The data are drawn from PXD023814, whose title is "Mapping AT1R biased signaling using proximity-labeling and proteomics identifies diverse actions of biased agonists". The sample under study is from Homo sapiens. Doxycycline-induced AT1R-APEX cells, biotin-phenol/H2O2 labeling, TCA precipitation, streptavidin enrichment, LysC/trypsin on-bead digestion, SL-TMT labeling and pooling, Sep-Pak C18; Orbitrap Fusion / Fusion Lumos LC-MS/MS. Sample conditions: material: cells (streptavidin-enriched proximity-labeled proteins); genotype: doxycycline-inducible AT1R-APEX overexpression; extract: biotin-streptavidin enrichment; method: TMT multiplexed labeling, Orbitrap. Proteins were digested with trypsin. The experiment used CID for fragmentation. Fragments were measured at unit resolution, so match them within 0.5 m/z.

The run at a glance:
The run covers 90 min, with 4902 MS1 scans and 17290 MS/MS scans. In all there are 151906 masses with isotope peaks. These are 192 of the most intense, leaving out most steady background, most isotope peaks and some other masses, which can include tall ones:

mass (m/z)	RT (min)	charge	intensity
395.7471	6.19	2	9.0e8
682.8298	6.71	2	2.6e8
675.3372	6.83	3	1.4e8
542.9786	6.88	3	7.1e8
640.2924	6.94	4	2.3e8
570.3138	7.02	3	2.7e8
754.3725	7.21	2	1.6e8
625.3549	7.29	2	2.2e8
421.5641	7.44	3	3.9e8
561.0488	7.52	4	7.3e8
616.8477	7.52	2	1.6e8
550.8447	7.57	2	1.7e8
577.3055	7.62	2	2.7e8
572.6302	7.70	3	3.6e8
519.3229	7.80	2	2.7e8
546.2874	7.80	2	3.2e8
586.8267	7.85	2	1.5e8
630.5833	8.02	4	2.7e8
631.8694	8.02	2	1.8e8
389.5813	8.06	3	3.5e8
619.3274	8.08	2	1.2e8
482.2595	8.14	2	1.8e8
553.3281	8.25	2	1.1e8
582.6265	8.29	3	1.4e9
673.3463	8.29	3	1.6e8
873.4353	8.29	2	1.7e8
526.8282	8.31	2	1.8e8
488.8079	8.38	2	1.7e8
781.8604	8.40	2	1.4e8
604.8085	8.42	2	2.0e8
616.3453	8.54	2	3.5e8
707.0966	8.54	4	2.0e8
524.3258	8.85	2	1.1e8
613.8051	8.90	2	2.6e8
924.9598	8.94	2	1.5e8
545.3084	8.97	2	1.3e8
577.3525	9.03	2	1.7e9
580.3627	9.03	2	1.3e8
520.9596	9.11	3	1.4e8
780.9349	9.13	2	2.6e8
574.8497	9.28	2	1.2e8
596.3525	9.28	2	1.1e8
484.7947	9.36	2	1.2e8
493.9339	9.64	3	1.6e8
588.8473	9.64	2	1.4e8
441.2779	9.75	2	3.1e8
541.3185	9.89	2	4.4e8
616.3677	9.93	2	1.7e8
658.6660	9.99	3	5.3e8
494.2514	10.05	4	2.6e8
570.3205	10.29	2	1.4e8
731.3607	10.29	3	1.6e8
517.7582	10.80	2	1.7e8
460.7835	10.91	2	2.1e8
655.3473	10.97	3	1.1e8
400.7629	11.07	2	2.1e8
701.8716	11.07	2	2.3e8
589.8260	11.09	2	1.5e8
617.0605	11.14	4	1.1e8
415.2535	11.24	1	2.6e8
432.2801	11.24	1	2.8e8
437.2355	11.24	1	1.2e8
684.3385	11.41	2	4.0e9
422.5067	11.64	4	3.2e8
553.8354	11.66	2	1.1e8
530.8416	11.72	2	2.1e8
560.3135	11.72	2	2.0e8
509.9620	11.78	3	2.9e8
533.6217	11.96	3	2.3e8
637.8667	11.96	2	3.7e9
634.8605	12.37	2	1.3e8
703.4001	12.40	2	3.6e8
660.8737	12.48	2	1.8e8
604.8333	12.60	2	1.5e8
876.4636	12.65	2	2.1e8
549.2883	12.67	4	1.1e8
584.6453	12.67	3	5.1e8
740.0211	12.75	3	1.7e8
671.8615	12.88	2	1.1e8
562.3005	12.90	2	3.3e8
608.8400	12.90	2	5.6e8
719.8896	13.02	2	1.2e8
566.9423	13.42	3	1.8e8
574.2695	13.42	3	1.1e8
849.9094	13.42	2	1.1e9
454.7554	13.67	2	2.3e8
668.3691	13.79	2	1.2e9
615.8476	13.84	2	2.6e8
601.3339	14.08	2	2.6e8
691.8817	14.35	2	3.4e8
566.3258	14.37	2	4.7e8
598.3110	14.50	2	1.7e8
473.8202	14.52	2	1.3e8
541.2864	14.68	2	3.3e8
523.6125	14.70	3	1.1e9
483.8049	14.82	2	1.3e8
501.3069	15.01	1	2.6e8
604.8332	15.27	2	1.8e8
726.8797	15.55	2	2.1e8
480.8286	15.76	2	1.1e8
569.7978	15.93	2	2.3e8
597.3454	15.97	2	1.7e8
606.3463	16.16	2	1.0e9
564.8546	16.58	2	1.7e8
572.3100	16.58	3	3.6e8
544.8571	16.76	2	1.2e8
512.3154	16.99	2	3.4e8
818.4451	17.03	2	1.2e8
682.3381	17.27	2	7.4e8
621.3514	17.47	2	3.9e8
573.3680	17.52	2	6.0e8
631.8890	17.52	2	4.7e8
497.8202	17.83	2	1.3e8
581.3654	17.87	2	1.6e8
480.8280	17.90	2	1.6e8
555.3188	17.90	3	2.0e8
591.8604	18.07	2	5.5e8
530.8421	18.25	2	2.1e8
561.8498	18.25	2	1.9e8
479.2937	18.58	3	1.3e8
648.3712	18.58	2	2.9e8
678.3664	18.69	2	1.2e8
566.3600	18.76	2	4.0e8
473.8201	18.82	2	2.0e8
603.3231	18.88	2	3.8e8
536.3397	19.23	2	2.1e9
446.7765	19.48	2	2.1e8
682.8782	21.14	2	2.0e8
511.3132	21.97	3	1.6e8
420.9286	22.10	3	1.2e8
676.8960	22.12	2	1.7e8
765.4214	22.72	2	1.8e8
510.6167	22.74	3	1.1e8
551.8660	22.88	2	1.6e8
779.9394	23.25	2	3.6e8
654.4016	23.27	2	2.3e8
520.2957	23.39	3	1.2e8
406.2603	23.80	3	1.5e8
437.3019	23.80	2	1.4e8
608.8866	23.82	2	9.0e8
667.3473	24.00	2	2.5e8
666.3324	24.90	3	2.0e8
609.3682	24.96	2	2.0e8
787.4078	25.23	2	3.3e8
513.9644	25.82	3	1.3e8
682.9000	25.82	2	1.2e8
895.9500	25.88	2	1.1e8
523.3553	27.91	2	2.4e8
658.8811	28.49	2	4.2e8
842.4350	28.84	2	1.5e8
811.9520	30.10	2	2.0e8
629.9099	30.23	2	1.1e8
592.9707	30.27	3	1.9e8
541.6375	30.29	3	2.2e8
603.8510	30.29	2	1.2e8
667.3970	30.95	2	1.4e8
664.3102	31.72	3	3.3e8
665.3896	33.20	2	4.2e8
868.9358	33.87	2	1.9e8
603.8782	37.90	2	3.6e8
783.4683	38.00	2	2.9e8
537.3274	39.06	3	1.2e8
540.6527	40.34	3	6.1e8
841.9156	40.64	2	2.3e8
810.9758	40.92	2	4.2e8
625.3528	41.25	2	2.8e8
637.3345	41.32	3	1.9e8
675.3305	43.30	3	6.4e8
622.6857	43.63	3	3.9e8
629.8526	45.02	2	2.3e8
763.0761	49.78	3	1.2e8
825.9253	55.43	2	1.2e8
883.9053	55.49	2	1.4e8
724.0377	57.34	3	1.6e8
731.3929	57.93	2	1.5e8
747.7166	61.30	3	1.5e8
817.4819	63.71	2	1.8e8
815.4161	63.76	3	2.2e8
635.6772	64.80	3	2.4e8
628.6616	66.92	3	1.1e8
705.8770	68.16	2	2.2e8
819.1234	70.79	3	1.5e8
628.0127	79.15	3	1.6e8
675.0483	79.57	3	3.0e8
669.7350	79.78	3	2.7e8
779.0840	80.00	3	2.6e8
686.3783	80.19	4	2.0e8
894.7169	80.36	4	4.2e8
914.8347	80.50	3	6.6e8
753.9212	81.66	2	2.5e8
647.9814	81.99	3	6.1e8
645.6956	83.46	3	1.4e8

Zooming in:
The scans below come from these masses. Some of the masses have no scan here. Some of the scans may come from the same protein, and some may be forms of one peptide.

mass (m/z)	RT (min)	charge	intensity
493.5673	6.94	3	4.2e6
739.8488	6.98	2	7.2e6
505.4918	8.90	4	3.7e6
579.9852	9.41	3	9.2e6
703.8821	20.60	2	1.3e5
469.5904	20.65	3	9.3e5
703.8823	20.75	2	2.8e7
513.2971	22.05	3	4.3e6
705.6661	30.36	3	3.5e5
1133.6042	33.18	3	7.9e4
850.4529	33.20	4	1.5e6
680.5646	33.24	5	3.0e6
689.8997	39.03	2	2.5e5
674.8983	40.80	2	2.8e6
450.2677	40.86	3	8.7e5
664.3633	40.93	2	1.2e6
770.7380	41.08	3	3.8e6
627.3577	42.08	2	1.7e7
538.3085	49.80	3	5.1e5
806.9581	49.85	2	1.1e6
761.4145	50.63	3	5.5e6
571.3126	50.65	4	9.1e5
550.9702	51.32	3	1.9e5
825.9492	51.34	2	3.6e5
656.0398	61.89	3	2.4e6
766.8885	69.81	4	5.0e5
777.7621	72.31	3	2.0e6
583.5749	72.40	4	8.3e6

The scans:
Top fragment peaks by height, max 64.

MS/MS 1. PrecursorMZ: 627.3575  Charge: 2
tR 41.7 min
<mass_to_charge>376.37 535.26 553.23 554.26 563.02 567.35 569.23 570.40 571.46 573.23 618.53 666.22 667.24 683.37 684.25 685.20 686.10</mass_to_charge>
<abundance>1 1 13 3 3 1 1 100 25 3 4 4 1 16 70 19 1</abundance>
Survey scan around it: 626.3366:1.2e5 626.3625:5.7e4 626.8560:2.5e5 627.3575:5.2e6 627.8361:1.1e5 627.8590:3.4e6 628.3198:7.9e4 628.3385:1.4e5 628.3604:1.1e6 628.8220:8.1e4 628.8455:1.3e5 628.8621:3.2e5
Peptide call: [+42.0106]-SGPTWLPPK[+229.1629], confident
Explained peaks: b5-H2O at 553.23 | b5-H2O 13C at 554.26 | y8++ at 563.02 | y3 at 570.40 | y3 13C at 571.46 | p-H2O++ at 618.53 | b6-H2O at 666.22 | b6-H2O 13C at 667.24 | y4 at 683.37 | b6 at 684.25 | b6 13C at 685.20

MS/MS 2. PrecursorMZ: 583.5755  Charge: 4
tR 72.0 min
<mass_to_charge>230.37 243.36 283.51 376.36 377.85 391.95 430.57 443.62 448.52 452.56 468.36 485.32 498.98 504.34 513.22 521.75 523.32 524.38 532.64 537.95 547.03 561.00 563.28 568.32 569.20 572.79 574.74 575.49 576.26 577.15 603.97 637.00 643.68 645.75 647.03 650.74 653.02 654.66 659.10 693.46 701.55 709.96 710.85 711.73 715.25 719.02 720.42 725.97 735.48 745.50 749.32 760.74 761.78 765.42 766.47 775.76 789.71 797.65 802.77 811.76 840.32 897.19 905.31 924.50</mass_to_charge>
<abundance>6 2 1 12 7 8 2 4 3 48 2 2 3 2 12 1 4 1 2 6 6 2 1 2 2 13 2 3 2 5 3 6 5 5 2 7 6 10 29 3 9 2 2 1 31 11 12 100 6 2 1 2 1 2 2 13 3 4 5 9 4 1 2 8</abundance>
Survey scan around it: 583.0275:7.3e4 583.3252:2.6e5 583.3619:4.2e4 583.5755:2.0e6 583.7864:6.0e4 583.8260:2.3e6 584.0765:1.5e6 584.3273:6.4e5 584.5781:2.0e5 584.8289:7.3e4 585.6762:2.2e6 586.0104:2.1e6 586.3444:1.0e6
Peptide call: [+229.1629]-VRPAELEQFESTIGFK[+229.1629] plus a sodium ion in place of a proton (+21.982 Da), site not determined, fairly confident
Explained peaks: y1 at 376.36 | b2-NH3 at 468.36 | b7++ at 513.22 | y2 at 523.32 | y2 13C at 524.38 | y9++ at 654.66 | y4 at 693.46 | y10++ at 719.02 | b10++ at 725.97 | b5-NH3 at 765.42 | y11++ at 775.76

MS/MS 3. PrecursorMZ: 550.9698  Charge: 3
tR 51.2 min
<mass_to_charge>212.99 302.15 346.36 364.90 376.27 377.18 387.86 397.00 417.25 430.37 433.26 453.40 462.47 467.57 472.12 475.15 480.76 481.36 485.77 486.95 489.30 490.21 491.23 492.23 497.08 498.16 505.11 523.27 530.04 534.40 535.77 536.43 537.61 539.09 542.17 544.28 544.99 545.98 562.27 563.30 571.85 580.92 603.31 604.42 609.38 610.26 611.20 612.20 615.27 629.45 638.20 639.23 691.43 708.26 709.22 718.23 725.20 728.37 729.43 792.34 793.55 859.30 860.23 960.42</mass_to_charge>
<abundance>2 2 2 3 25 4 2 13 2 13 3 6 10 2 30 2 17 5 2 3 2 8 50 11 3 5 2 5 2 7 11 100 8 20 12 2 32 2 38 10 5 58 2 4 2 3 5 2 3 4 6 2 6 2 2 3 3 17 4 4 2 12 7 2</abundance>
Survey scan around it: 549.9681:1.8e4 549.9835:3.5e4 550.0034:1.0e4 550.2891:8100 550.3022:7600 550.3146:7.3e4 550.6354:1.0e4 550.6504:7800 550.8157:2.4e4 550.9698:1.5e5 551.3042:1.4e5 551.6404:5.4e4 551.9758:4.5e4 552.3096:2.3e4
Peptide call: [+229.1629]-AWGAIMTEADK[+229.1629], confident
Explained peaks: y1 at 376.27 | y1 13C at 377.18 | y5++ at 397.00 | b6++ at 430.37 | y6++ at 462.47 | b7++ at 480.76 | y2 at 491.23 | y2 13C at 492.23 | b8-H2O++ at 536.43 | y3 at 562.27 | y3 13C at 563.30 | b9++ at 580.92 | b4 at 615.27 | y4 at 691.43 | b5 at 728.37 | b5 13C at 729.43 | y5 at 792.34 | b6 at 859.30 | b6 13C at 860.23 | b7 at 960.42

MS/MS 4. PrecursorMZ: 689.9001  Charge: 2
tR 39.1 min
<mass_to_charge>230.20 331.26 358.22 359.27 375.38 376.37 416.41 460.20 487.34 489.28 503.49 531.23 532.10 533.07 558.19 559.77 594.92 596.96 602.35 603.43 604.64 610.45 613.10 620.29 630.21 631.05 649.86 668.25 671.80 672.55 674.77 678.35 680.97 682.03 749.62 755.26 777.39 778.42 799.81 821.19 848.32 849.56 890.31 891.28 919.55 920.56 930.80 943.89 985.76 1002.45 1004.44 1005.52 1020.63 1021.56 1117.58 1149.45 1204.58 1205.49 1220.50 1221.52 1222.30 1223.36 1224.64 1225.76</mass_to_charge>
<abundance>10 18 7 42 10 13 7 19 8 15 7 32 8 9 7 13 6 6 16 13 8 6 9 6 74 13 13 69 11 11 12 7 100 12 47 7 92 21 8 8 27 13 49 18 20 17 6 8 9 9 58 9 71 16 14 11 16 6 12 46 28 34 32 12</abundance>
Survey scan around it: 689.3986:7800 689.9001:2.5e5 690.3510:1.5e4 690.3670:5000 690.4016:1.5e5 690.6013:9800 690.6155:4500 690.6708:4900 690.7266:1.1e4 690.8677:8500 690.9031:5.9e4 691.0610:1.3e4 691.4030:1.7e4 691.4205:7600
Peptide call: [+229.1629]-ETAVFINISR, confident
Explained peaks: a1 at 331.26 | y3-NH3 at 358.22 | b1 at 359.27 | y3 or y6++ at 375.38 | b2 at 460.20 | y4 at 489.28 | a3 at 503.49 | b3 at 531.23 | b3 13C at 532.10 | y5 at 602.35 | b4 at 630.21 | b4 13C at 631.05 | p-H2O++ at 680.97 | y6 at 749.62 | b5 at 777.39 | b5 13C at 778.42 | y7 at 848.32 | b6 at 890.31 | b6 13C at 891.28 | y8 at 919.55 | y9-H2O at 1002.45 | b7 at 1004.44 | b7 13C at 1005.52 | y9 at 1020.63 | y9 13C at 1021.56 | b8 at 1117.58 | b9 at 1204.58 | b9 13C at 1205.49

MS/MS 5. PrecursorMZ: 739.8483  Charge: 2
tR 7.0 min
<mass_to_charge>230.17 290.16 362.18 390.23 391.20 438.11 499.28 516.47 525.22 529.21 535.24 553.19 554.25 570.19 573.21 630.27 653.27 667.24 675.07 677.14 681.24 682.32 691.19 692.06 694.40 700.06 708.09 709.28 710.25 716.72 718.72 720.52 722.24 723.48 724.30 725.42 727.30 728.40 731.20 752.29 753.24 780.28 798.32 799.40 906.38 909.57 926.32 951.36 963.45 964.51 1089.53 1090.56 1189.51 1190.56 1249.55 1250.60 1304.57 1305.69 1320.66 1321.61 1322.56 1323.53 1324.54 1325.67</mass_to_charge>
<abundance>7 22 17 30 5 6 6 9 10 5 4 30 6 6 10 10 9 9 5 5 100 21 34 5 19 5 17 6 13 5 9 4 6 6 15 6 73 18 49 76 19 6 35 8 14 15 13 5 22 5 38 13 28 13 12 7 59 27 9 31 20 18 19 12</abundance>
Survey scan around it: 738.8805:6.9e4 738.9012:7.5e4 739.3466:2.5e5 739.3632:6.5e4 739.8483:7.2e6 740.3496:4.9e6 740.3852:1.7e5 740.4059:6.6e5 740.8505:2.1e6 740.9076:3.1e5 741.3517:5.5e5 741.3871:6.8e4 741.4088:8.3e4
Peptide call: [+229.1629]-C[+57.0215]YQAPGGPEDR, confident
Explained peaks: y2 at 290.16 | a1 at 362.18 | b1 at 390.23 | b1 13C at 391.20 | y4-NH3 at 499.28 | a2 at 525.22 | b2-H2O at 535.24 | b2 at 553.19 | b2 13C at 554.25 | y5 at 573.21 | y6 at 630.27 | a3 at 653.27 | b3 at 681.24 | b3 13C at 682.32 | y7-NH3 at 710.25 | a4 at 724.30 | y7 at 727.30 | y7 13C at 728.40 | p-H2O++ at 731.20 | b4 at 752.29 | b4 13C at 753.24 | y8-H2O at 780.28 | y8 at 798.32 | y8 13C at 799.40 | b6 at 906.38 | y9 at 926.32 | b7 at 963.45 | b7 13C at 964.51 | y10 at 1089.53 | y10 13C at 1090.56 | b9 at 1189.51 | b9 13C at 1190.56 | b10 at 1304.57 | b10 13C at 1305.69

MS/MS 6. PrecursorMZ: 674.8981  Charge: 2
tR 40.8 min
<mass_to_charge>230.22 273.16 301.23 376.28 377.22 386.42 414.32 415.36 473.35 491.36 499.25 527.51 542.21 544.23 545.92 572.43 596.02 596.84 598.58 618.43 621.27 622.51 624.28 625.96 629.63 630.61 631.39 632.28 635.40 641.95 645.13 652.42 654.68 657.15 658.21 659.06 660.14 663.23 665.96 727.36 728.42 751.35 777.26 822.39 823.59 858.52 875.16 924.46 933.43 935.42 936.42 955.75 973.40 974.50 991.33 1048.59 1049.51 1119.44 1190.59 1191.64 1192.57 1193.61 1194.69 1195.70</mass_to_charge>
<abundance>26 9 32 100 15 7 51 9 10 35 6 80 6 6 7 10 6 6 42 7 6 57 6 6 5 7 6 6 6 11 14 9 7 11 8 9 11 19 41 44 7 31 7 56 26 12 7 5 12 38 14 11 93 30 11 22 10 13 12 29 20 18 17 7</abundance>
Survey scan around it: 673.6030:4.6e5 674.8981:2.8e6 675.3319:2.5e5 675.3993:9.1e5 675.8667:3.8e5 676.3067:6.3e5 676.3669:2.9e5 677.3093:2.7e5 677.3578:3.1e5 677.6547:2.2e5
Peptide call: [+229.1629]-ALLAEMDK[+229.1629], confident
Explained peaks: a1 at 273.16 | b1 at 301.23 | y1 at 376.28 | y1 13C at 377.22 | a2 at 386.42 | b2 at 414.32 | b2 13C at 415.36 | y2-H2O at 473.35 | y2 at 491.36 | a3 at 499.25 | b3 at 527.51 | b4 at 598.58 | y3 at 622.51 | p-H2O++ at 665.96 | b5 at 727.36 | b5 13C at 728.42 | y4 at 751.35 | y5 at 822.39 | y5 13C at 823.59 | b6 at 858.52 | y6 at 935.42 | y6 13C at 936.42 | b7 at 973.40 | b7 13C at 974.50 | y7 at 1048.59 | y7 13C at 1049.51

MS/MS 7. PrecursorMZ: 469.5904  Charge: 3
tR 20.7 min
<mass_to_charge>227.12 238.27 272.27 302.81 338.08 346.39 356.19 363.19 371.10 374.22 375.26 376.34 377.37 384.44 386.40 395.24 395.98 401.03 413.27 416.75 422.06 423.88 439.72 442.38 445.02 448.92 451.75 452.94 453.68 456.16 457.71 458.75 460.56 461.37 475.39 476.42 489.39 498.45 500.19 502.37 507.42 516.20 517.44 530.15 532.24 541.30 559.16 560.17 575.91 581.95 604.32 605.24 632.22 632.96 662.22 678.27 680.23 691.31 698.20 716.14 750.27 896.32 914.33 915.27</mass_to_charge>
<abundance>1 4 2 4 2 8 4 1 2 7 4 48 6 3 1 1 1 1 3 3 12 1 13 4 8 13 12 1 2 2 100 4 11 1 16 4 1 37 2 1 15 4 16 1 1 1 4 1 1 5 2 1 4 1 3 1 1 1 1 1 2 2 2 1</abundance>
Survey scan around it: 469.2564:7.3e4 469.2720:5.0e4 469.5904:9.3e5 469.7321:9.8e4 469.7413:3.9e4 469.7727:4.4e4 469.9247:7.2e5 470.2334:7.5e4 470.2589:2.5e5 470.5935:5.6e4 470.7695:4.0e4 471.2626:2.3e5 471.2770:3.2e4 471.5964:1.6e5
Peptide call: [+42.0106]-TTEVGSVSEVK[+229.1629], confident
Explained peaks: y2++ at 238.27 | y3++ at 302.81 | b3-H2O at 356.19 | b3 at 374.22 | y1 at 376.34 | y1 13C at 377.37 | y6++ at 439.72 | b9-H2O++ at 457.71 | y2 at 475.39 | y2 13C at 476.42 | b10-H2O++ at 507.42 | b10++ at 516.20 | y8++ at 517.44 | y9++ at 581.95 | y3 at 604.32

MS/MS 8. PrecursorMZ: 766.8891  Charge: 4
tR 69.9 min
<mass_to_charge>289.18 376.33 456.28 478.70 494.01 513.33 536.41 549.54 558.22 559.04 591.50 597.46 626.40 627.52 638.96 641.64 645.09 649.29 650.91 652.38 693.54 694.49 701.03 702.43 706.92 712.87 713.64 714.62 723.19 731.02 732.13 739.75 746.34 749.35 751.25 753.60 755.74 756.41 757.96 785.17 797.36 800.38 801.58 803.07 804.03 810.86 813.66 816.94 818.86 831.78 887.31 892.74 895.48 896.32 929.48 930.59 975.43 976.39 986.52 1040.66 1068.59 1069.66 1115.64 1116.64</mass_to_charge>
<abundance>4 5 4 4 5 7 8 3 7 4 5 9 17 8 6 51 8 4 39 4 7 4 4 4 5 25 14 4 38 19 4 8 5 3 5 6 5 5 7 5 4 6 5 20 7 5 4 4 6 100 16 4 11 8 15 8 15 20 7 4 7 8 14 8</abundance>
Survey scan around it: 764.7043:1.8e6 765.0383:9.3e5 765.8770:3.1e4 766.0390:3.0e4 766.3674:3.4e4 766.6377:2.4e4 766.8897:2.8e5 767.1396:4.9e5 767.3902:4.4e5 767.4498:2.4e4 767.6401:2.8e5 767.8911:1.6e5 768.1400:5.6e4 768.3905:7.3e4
Peptide call: [+229.1629]-GLLLSSEGEC[+57.0215]QGC[+57.0215]YPLDGHILC[+57.0215]K[+229.1629], confident
Explained peaks: y1 at 376.33 | b3 at 513.33 | y2 at 536.41 | y13+++ at 597.46 | b4 at 626.40 | b4 13C at 627.52 | y9++ at 641.64 | y3 at 649.29 | y14+++ at 650.91 | b11++ at 702.43 | y16+++ at 712.87 | y10++ at 723.19 | b12++ at 731.02 | y11++ at 803.07 | y12++ at 831.78 | y13++ at 895.48 | b7 at 929.48 | b7 13C at 930.59 | y14++ at 975.43 | b8 at 986.52 | y16++ at 1068.59 | b9 at 1115.64 | b9 13C at 1116.64

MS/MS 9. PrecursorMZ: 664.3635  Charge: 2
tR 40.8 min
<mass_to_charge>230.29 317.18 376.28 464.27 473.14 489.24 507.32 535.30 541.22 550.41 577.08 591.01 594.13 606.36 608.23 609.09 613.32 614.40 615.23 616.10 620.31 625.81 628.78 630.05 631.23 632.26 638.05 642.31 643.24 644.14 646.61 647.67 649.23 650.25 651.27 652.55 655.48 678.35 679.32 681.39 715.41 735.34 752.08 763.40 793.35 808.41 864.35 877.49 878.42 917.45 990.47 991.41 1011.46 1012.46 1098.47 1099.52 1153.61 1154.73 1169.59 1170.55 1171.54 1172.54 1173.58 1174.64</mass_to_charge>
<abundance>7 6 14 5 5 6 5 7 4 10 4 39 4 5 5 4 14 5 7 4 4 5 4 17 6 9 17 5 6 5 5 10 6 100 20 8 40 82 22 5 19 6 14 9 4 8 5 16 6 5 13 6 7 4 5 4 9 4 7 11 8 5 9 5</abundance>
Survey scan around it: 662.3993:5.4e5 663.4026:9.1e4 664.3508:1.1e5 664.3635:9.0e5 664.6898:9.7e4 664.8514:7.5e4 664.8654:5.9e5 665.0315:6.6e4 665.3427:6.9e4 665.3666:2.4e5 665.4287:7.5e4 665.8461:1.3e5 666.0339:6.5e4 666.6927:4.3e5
Peptide call: [+229.1629]-SFADINLYR, confident
Explained peaks: b1 at 317.18 | b2 at 464.27 | a3 at 507.32 | b3 at 535.30 | b4-H2O at 632.26 | b4 at 650.25 | b4 13C at 651.27 | p-H2O++ at 655.48 | y5 at 678.35 | y5 13C at 679.32 | a5 at 735.34 | b5 at 763.40 | y6 at 793.35 | y7 at 864.35 | b6 at 877.49 | b6 13C at 878.42 | b7 at 990.47 | b7 13C at 991.41 | y8 at 1011.46 | y8 13C at 1012.46 | b8 at 1153.61 | b8 13C at 1154.73

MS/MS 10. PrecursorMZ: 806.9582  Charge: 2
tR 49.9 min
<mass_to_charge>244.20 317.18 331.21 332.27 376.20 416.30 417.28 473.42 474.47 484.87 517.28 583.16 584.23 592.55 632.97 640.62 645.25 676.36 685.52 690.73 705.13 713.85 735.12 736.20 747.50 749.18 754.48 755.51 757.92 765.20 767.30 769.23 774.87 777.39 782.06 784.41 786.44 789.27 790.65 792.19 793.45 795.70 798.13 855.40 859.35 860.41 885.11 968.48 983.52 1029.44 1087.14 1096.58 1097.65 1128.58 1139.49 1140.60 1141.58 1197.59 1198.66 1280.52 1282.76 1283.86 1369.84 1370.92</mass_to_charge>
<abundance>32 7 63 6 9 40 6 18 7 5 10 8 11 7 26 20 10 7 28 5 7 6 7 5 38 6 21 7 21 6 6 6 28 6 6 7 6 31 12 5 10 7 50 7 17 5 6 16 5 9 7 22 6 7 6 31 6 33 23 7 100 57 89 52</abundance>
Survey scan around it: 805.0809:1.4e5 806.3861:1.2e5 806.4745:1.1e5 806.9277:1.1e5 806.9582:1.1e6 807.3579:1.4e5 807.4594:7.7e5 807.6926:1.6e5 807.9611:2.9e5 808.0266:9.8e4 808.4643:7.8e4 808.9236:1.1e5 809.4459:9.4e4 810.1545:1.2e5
Peptide call: [+229.1629]-SVPAGLTLQSVSPQ, confident
Explained peaks: y2 at 244.20 | b1 at 317.18 | y3 at 331.21 | b2 at 416.30 | b2 13C at 417.28 | y5 at 517.28 | b4 at 584.23 | y6 at 645.25 | b6 at 754.48 | b6 13C at 755.51 | p-H2O++ at 798.13 | b7 at 855.40 | y8 at 859.35 | y8 13C at 860.41 | b8 at 968.48 | y10 at 1029.44 | b9 at 1096.58 | b9 13C at 1097.65 | y12 at 1197.59 | y12 13C at 1198.66 | b11 at 1282.76 | b11 13C at 1283.86 | b12 at 1369.84 | b12 13C at 1370.92

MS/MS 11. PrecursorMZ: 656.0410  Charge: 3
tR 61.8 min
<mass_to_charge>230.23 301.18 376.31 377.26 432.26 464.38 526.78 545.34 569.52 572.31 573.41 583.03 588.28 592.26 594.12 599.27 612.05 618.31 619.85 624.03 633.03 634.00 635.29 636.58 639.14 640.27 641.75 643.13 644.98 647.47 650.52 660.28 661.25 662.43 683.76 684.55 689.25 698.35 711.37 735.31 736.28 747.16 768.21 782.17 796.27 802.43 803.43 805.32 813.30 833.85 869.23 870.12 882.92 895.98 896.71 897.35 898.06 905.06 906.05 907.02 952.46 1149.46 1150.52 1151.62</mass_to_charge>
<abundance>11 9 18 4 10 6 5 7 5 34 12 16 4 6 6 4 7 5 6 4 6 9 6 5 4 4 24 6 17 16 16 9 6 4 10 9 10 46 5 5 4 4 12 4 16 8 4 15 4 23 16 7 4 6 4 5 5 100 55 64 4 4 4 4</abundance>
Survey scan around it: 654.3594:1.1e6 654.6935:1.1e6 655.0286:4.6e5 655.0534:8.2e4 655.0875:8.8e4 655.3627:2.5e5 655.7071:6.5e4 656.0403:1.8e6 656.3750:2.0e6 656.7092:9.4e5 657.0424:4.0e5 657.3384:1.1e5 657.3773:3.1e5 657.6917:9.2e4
Peptide call: [+229.1629]-AMLDAALVQTEPVK[+229.1629], carrying a sodium ion in place of a proton (+21.982 Da) at an undetermined site, fairly confident
Explained peaks: b1 at 301.18 | y1 at 376.31 | y1 13C at 377.26 | b2 at 432.26 | b3 at 545.34 | y3 at 572.31 | y3 13C at 573.41 | y8++ at 583.03 | y9++ at 618.31 | y10-H2O++ at 644.98 | b4 at 660.28 | b11++ at 698.35 | y11++ at 711.37 | y12++ at 768.21 | b13++ at 796.27 | b6 at 802.43 | b6 13C at 803.43 | y13++ at 833.85 | y6 at 952.46

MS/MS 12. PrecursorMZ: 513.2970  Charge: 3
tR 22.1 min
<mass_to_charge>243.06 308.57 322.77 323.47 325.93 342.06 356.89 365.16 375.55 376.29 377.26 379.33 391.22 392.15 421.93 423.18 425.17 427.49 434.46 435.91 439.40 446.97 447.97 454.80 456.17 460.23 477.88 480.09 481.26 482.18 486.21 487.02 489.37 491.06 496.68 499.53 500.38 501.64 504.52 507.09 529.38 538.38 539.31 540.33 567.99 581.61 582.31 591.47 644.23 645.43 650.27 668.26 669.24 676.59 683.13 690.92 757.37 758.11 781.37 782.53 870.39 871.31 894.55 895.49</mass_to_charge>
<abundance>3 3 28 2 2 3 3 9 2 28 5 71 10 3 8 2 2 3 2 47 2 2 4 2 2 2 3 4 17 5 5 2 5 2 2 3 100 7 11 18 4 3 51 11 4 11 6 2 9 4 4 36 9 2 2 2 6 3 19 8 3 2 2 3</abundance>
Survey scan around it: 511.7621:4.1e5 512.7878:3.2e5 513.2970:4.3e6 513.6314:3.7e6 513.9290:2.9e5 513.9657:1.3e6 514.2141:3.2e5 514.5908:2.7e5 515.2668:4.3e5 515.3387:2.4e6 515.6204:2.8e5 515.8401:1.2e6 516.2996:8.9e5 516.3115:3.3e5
Peptide call: [+229.1629]-NHYLLEYK[+229.1629], confident
Explained peaks: b3++ at 322.77 | y1 at 376.29 | y1 13C at 377.26 | b4++ at 379.33 | y4++ at 391.22 | b5++ at 435.91 | b2 at 481.26 | b2 13C at 482.18 | b6++ at 500.38 | y6++ at 529.38 | y2 at 539.31 | y2 13C at 540.33 | b7++ at 581.61 | b3 at 644.23 | y3 at 668.26 | y3 13C at 669.24 | b4 at 757.37 | y4 at 781.37 | y4 13C at 782.53 | b5 at 870.39 | b5 13C at 871.31 | y5 at 894.55

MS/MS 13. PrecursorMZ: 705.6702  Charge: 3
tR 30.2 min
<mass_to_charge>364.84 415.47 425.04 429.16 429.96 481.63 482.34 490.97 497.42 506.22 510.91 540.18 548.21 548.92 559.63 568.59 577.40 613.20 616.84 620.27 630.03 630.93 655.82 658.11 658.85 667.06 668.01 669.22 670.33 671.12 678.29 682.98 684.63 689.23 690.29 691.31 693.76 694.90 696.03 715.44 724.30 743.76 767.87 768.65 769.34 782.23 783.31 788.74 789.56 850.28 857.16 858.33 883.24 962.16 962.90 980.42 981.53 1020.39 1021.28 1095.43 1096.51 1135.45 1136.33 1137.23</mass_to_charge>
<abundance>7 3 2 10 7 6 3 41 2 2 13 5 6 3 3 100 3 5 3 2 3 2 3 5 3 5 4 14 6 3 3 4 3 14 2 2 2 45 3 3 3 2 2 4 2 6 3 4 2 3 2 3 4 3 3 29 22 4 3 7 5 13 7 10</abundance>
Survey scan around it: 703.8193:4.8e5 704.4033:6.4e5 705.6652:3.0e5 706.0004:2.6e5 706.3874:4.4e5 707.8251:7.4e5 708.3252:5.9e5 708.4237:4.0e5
Peptide call: [+229.1629]-HFVDEYDPTIEDSYR, confident
Explained peaks: b5++ at 429.16 | y8++ at 490.97 | b6++ at 510.91 | y4 at 540.18 | y9++ at 548.21 | b7++ at 568.59 | b8++ at 616.84 | y5 at 669.22 | y5 13C at 670.33 | y6 at 782.23 | y6 13C at 783.31 | y8 at 980.42 | y8 13C at 981.53 | b6 at 1020.39 | b6 13C at 1021.28 | y9 at 1095.43 | y9 13C at 1096.51 | b7 at 1135.45 | b7 13C at 1136.33

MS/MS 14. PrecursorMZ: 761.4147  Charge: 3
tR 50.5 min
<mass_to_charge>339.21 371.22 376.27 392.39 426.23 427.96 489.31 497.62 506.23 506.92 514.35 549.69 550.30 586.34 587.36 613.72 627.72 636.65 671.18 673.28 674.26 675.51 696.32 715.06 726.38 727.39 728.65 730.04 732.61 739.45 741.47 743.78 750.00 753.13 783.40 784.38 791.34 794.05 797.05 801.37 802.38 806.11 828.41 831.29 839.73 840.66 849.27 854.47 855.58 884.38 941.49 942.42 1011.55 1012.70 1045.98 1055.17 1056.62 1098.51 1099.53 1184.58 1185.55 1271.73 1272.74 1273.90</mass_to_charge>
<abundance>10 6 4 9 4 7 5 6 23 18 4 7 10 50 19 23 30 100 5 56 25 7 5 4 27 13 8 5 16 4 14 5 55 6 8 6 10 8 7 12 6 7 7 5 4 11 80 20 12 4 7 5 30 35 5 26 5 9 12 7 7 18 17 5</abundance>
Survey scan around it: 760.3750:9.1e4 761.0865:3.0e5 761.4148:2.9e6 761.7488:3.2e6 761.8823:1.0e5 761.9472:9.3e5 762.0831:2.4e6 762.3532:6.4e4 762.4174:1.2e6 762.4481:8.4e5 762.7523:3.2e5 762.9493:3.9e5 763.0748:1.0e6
Peptide call: [+229.1629]-GLNVIGASDQSPLQSPSNLR, confident
Explained peaks: b6++ or y7-H2O++ at 392.39 | y4 at 489.31 | y9++ at 506.23 | b3 at 514.35 | y10++ at 549.69 | y5 at 586.34 | y5 13C at 587.36 | y11++ at 613.72 | b11++ at 636.65 | y6 at 673.28 | y6 13C at 674.26 | y13++ at 715.06 | b5 at 726.38 | b5 13C at 727.39 | b13-H2O++ at 732.61 | b13++ or y14-H2O++ at 741.47 | b6 or y7-H2O at 783.40 | y7 at 801.37 | y7 13C at 802.38 | b15++ at 849.27 | b7 at 854.47 | b7 13C at 855.58 | b8 at 941.49 | b8 13C at 942.42 | y9 at 1011.55 | b9 at 1056.62 | y10 at 1098.51 | b10 at 1184.58 | b11 at 1271.73 | b11 13C at 1272.74

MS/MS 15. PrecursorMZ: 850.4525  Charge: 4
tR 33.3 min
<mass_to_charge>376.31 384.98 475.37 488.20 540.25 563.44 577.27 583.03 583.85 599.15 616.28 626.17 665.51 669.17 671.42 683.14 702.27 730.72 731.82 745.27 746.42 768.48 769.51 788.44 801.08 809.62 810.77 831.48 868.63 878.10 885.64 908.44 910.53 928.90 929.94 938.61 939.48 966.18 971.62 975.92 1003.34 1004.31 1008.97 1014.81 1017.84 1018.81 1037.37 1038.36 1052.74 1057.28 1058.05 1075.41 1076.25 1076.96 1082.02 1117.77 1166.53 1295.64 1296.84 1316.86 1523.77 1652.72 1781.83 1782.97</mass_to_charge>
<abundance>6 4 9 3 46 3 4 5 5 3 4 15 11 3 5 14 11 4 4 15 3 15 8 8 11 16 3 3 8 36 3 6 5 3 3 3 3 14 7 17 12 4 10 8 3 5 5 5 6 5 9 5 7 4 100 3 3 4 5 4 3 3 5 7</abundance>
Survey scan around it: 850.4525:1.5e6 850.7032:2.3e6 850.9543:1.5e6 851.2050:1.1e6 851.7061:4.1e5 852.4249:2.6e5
Peptide call: [+229.1629]-EEQEYEEEVEEEPRPAAK[+229.1629]PPVVK[+229.1629], confident
Explained peaks: y1 at 376.31 | y5++ at 384.98 | y2 at 475.37 | b2 at 488.20 | y11+++ at 540.25 | y6++ at 563.44 | b3 at 616.28 | y13+++ at 626.17 | y4 at 671.42 | y9++ at 683.14 | y15+++ at 702.27 | b4 at 745.27 | b4 13C at 746.42 | y5 at 768.48 | y5 13C at 769.51 | y17+++ at 788.44 | y11++ at 809.62 | b18+++ at 878.10 | y19+++ at 885.64 | b5 at 908.44 | y13++ at 938.61 | b21+++ at 975.92 | y14++ at 1003.34 | b14-H2O++ or b22+++ at 1008.97 | b6 at 1037.37 | y15++ at 1052.74 | b7 at 1166.53 | b8 at 1295.64 | b10 at 1523.77 | b11 at 1652.72 | b12 at 1781.83 | b12 13C at 1782.97

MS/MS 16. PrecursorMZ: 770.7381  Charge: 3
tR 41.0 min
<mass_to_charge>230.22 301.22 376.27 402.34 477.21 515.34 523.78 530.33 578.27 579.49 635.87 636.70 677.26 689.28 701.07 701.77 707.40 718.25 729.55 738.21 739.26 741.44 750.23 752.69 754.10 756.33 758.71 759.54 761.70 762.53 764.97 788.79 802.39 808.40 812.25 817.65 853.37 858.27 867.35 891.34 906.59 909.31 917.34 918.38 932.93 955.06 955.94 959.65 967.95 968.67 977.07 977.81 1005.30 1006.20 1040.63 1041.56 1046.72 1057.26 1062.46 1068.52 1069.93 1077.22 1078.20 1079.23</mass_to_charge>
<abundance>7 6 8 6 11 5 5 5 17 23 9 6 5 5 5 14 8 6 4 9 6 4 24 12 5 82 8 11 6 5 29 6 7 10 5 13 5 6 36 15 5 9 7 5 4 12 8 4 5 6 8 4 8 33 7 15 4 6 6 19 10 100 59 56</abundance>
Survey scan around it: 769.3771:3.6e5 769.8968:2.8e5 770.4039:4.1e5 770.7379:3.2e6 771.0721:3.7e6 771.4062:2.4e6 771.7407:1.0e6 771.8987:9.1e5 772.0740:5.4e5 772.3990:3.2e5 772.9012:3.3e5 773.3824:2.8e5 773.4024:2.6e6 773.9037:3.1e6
Peptide call: unidentified

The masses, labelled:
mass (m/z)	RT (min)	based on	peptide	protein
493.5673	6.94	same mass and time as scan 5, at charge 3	[+229.1629]-C[+57.0215]YQAPGGPEDR	TRIP6
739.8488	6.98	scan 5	[+229.1629]-C[+57.0215]YQAPGGPEDR	TRIP6
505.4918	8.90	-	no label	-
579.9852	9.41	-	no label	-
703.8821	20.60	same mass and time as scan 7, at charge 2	[+42.0106]-TTEVGSVSEVK[+229.1629]	EPB41L2
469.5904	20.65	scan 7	[+42.0106]-TTEVGSVSEVK[+229.1629]	EPB41L2
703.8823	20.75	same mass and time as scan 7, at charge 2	[+42.0106]-TTEVGSVSEVK[+229.1629]	EPB41L2
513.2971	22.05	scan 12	[+229.1629]-NHYLLEYK[+229.1629]	SH3BP4
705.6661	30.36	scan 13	[+229.1629]-HFVDEYDPTIEDSYR	NRAS (or a close relative)
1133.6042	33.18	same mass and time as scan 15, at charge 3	[+229.1629]-EEQEYEEEVEEEPRPAAK[+229.1629]PPVVK[+229.1629]	a variant or close relative of EPB41L2
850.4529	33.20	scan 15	[+229.1629]-EEQEYEEEVEEEPRPAAK[+229.1629]PPVVK[+229.1629]	a variant or close relative of EPB41L2
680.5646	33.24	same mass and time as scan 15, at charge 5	[+229.1629]-EEQEYEEEVEEEPRPAAK[+229.1629]PPVVK[+229.1629]	a variant or close relative of EPB41L2
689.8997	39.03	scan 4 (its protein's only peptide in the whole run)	[+229.1629]-ETAVFINISR	GRHPR (rests on one peptide)
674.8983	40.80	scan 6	[+229.1629]-ALLAEMDK[+229.1629]	ABCC1 (or a close relative)
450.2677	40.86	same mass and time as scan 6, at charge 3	[+229.1629]-ALLAEMDK[+229.1629]	ABCC1 (or a close relative)
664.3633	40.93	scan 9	[+229.1629]-SFADINLYR	NRAS
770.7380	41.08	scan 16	no label	-
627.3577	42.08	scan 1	[+42.0106]-SGPTWLPPK[+229.1629]	TRIP6
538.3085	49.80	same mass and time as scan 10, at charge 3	[+229.1629]-SVPAGLTLQSVSPQ	PLEKHA5
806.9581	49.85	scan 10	[+229.1629]-SVPAGLTLQSVSPQ	PLEKHA5
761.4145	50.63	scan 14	[+229.1629]-GLNVIGASDQSPLQSPSNLR	PLEKHA5
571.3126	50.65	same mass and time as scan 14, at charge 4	[+229.1629]-GLNVIGASDQSPLQSPSNLR	PLEKHA5
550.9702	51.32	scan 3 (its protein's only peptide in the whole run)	[+229.1629]-AWGAIMTEADK[+229.1629]	PACSIN1 (rests on one peptide)
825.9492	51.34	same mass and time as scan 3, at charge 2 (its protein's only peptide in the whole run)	[+229.1629]-AWGAIMTEADK[+229.1629]	PACSIN1 (rests on one peptide)
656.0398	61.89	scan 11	[+229.1629]-AMLDAALVQTEPVK[+229.1629] with a sodium ion in place of a proton (+21.982 Da); the site is not settled	PLEKHA5
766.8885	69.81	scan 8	[+229.1629]-GLLLSSEGEC[+57.0215]QGC[+57.0215]YPLDGHILC[+57.0215]K[+229.1629]	TRIP6
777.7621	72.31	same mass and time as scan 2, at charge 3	[+229.1629]-VRPAELEQFESTIGFK[+229.1629] plus a sodium ion in place of a proton (+21.982 Da), site not determined	EPB41L2
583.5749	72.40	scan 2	[+229.1629]-VRPAELEQFESTIGFK[+229.1629] plus a sodium ion in place of a proton (+21.982 Da), site not determined	EPB41L2

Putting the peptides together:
- Scans 1, 5 and 8: 3 peptides of Thyroid receptor-interacting protein 6 (TRIP6, Q15654). These scans cover residues 2-10, 54-64 and 436-458 of its 476 residues.
- Scans 2, 7 and 15: 3 peptides of Band 4.1-like protein 2 (EPB41L2, O43491) or of its close relatives.
- Scans 9 and 13: 2 peptides of GTPase NRas (NRAS, P01111). These scans cover residues 27-41 and 89-97 of its 189 residues. 1 of the peptides could also come from a close relative.
- Scans 10, 11 and 14: 3 peptides of Pleckstrin homology domain-containing family A member 5 (PLEKHA5, Q9HAU0). These scans cover residues 262-275, 596-609 and 923-942 of its 1116 residues.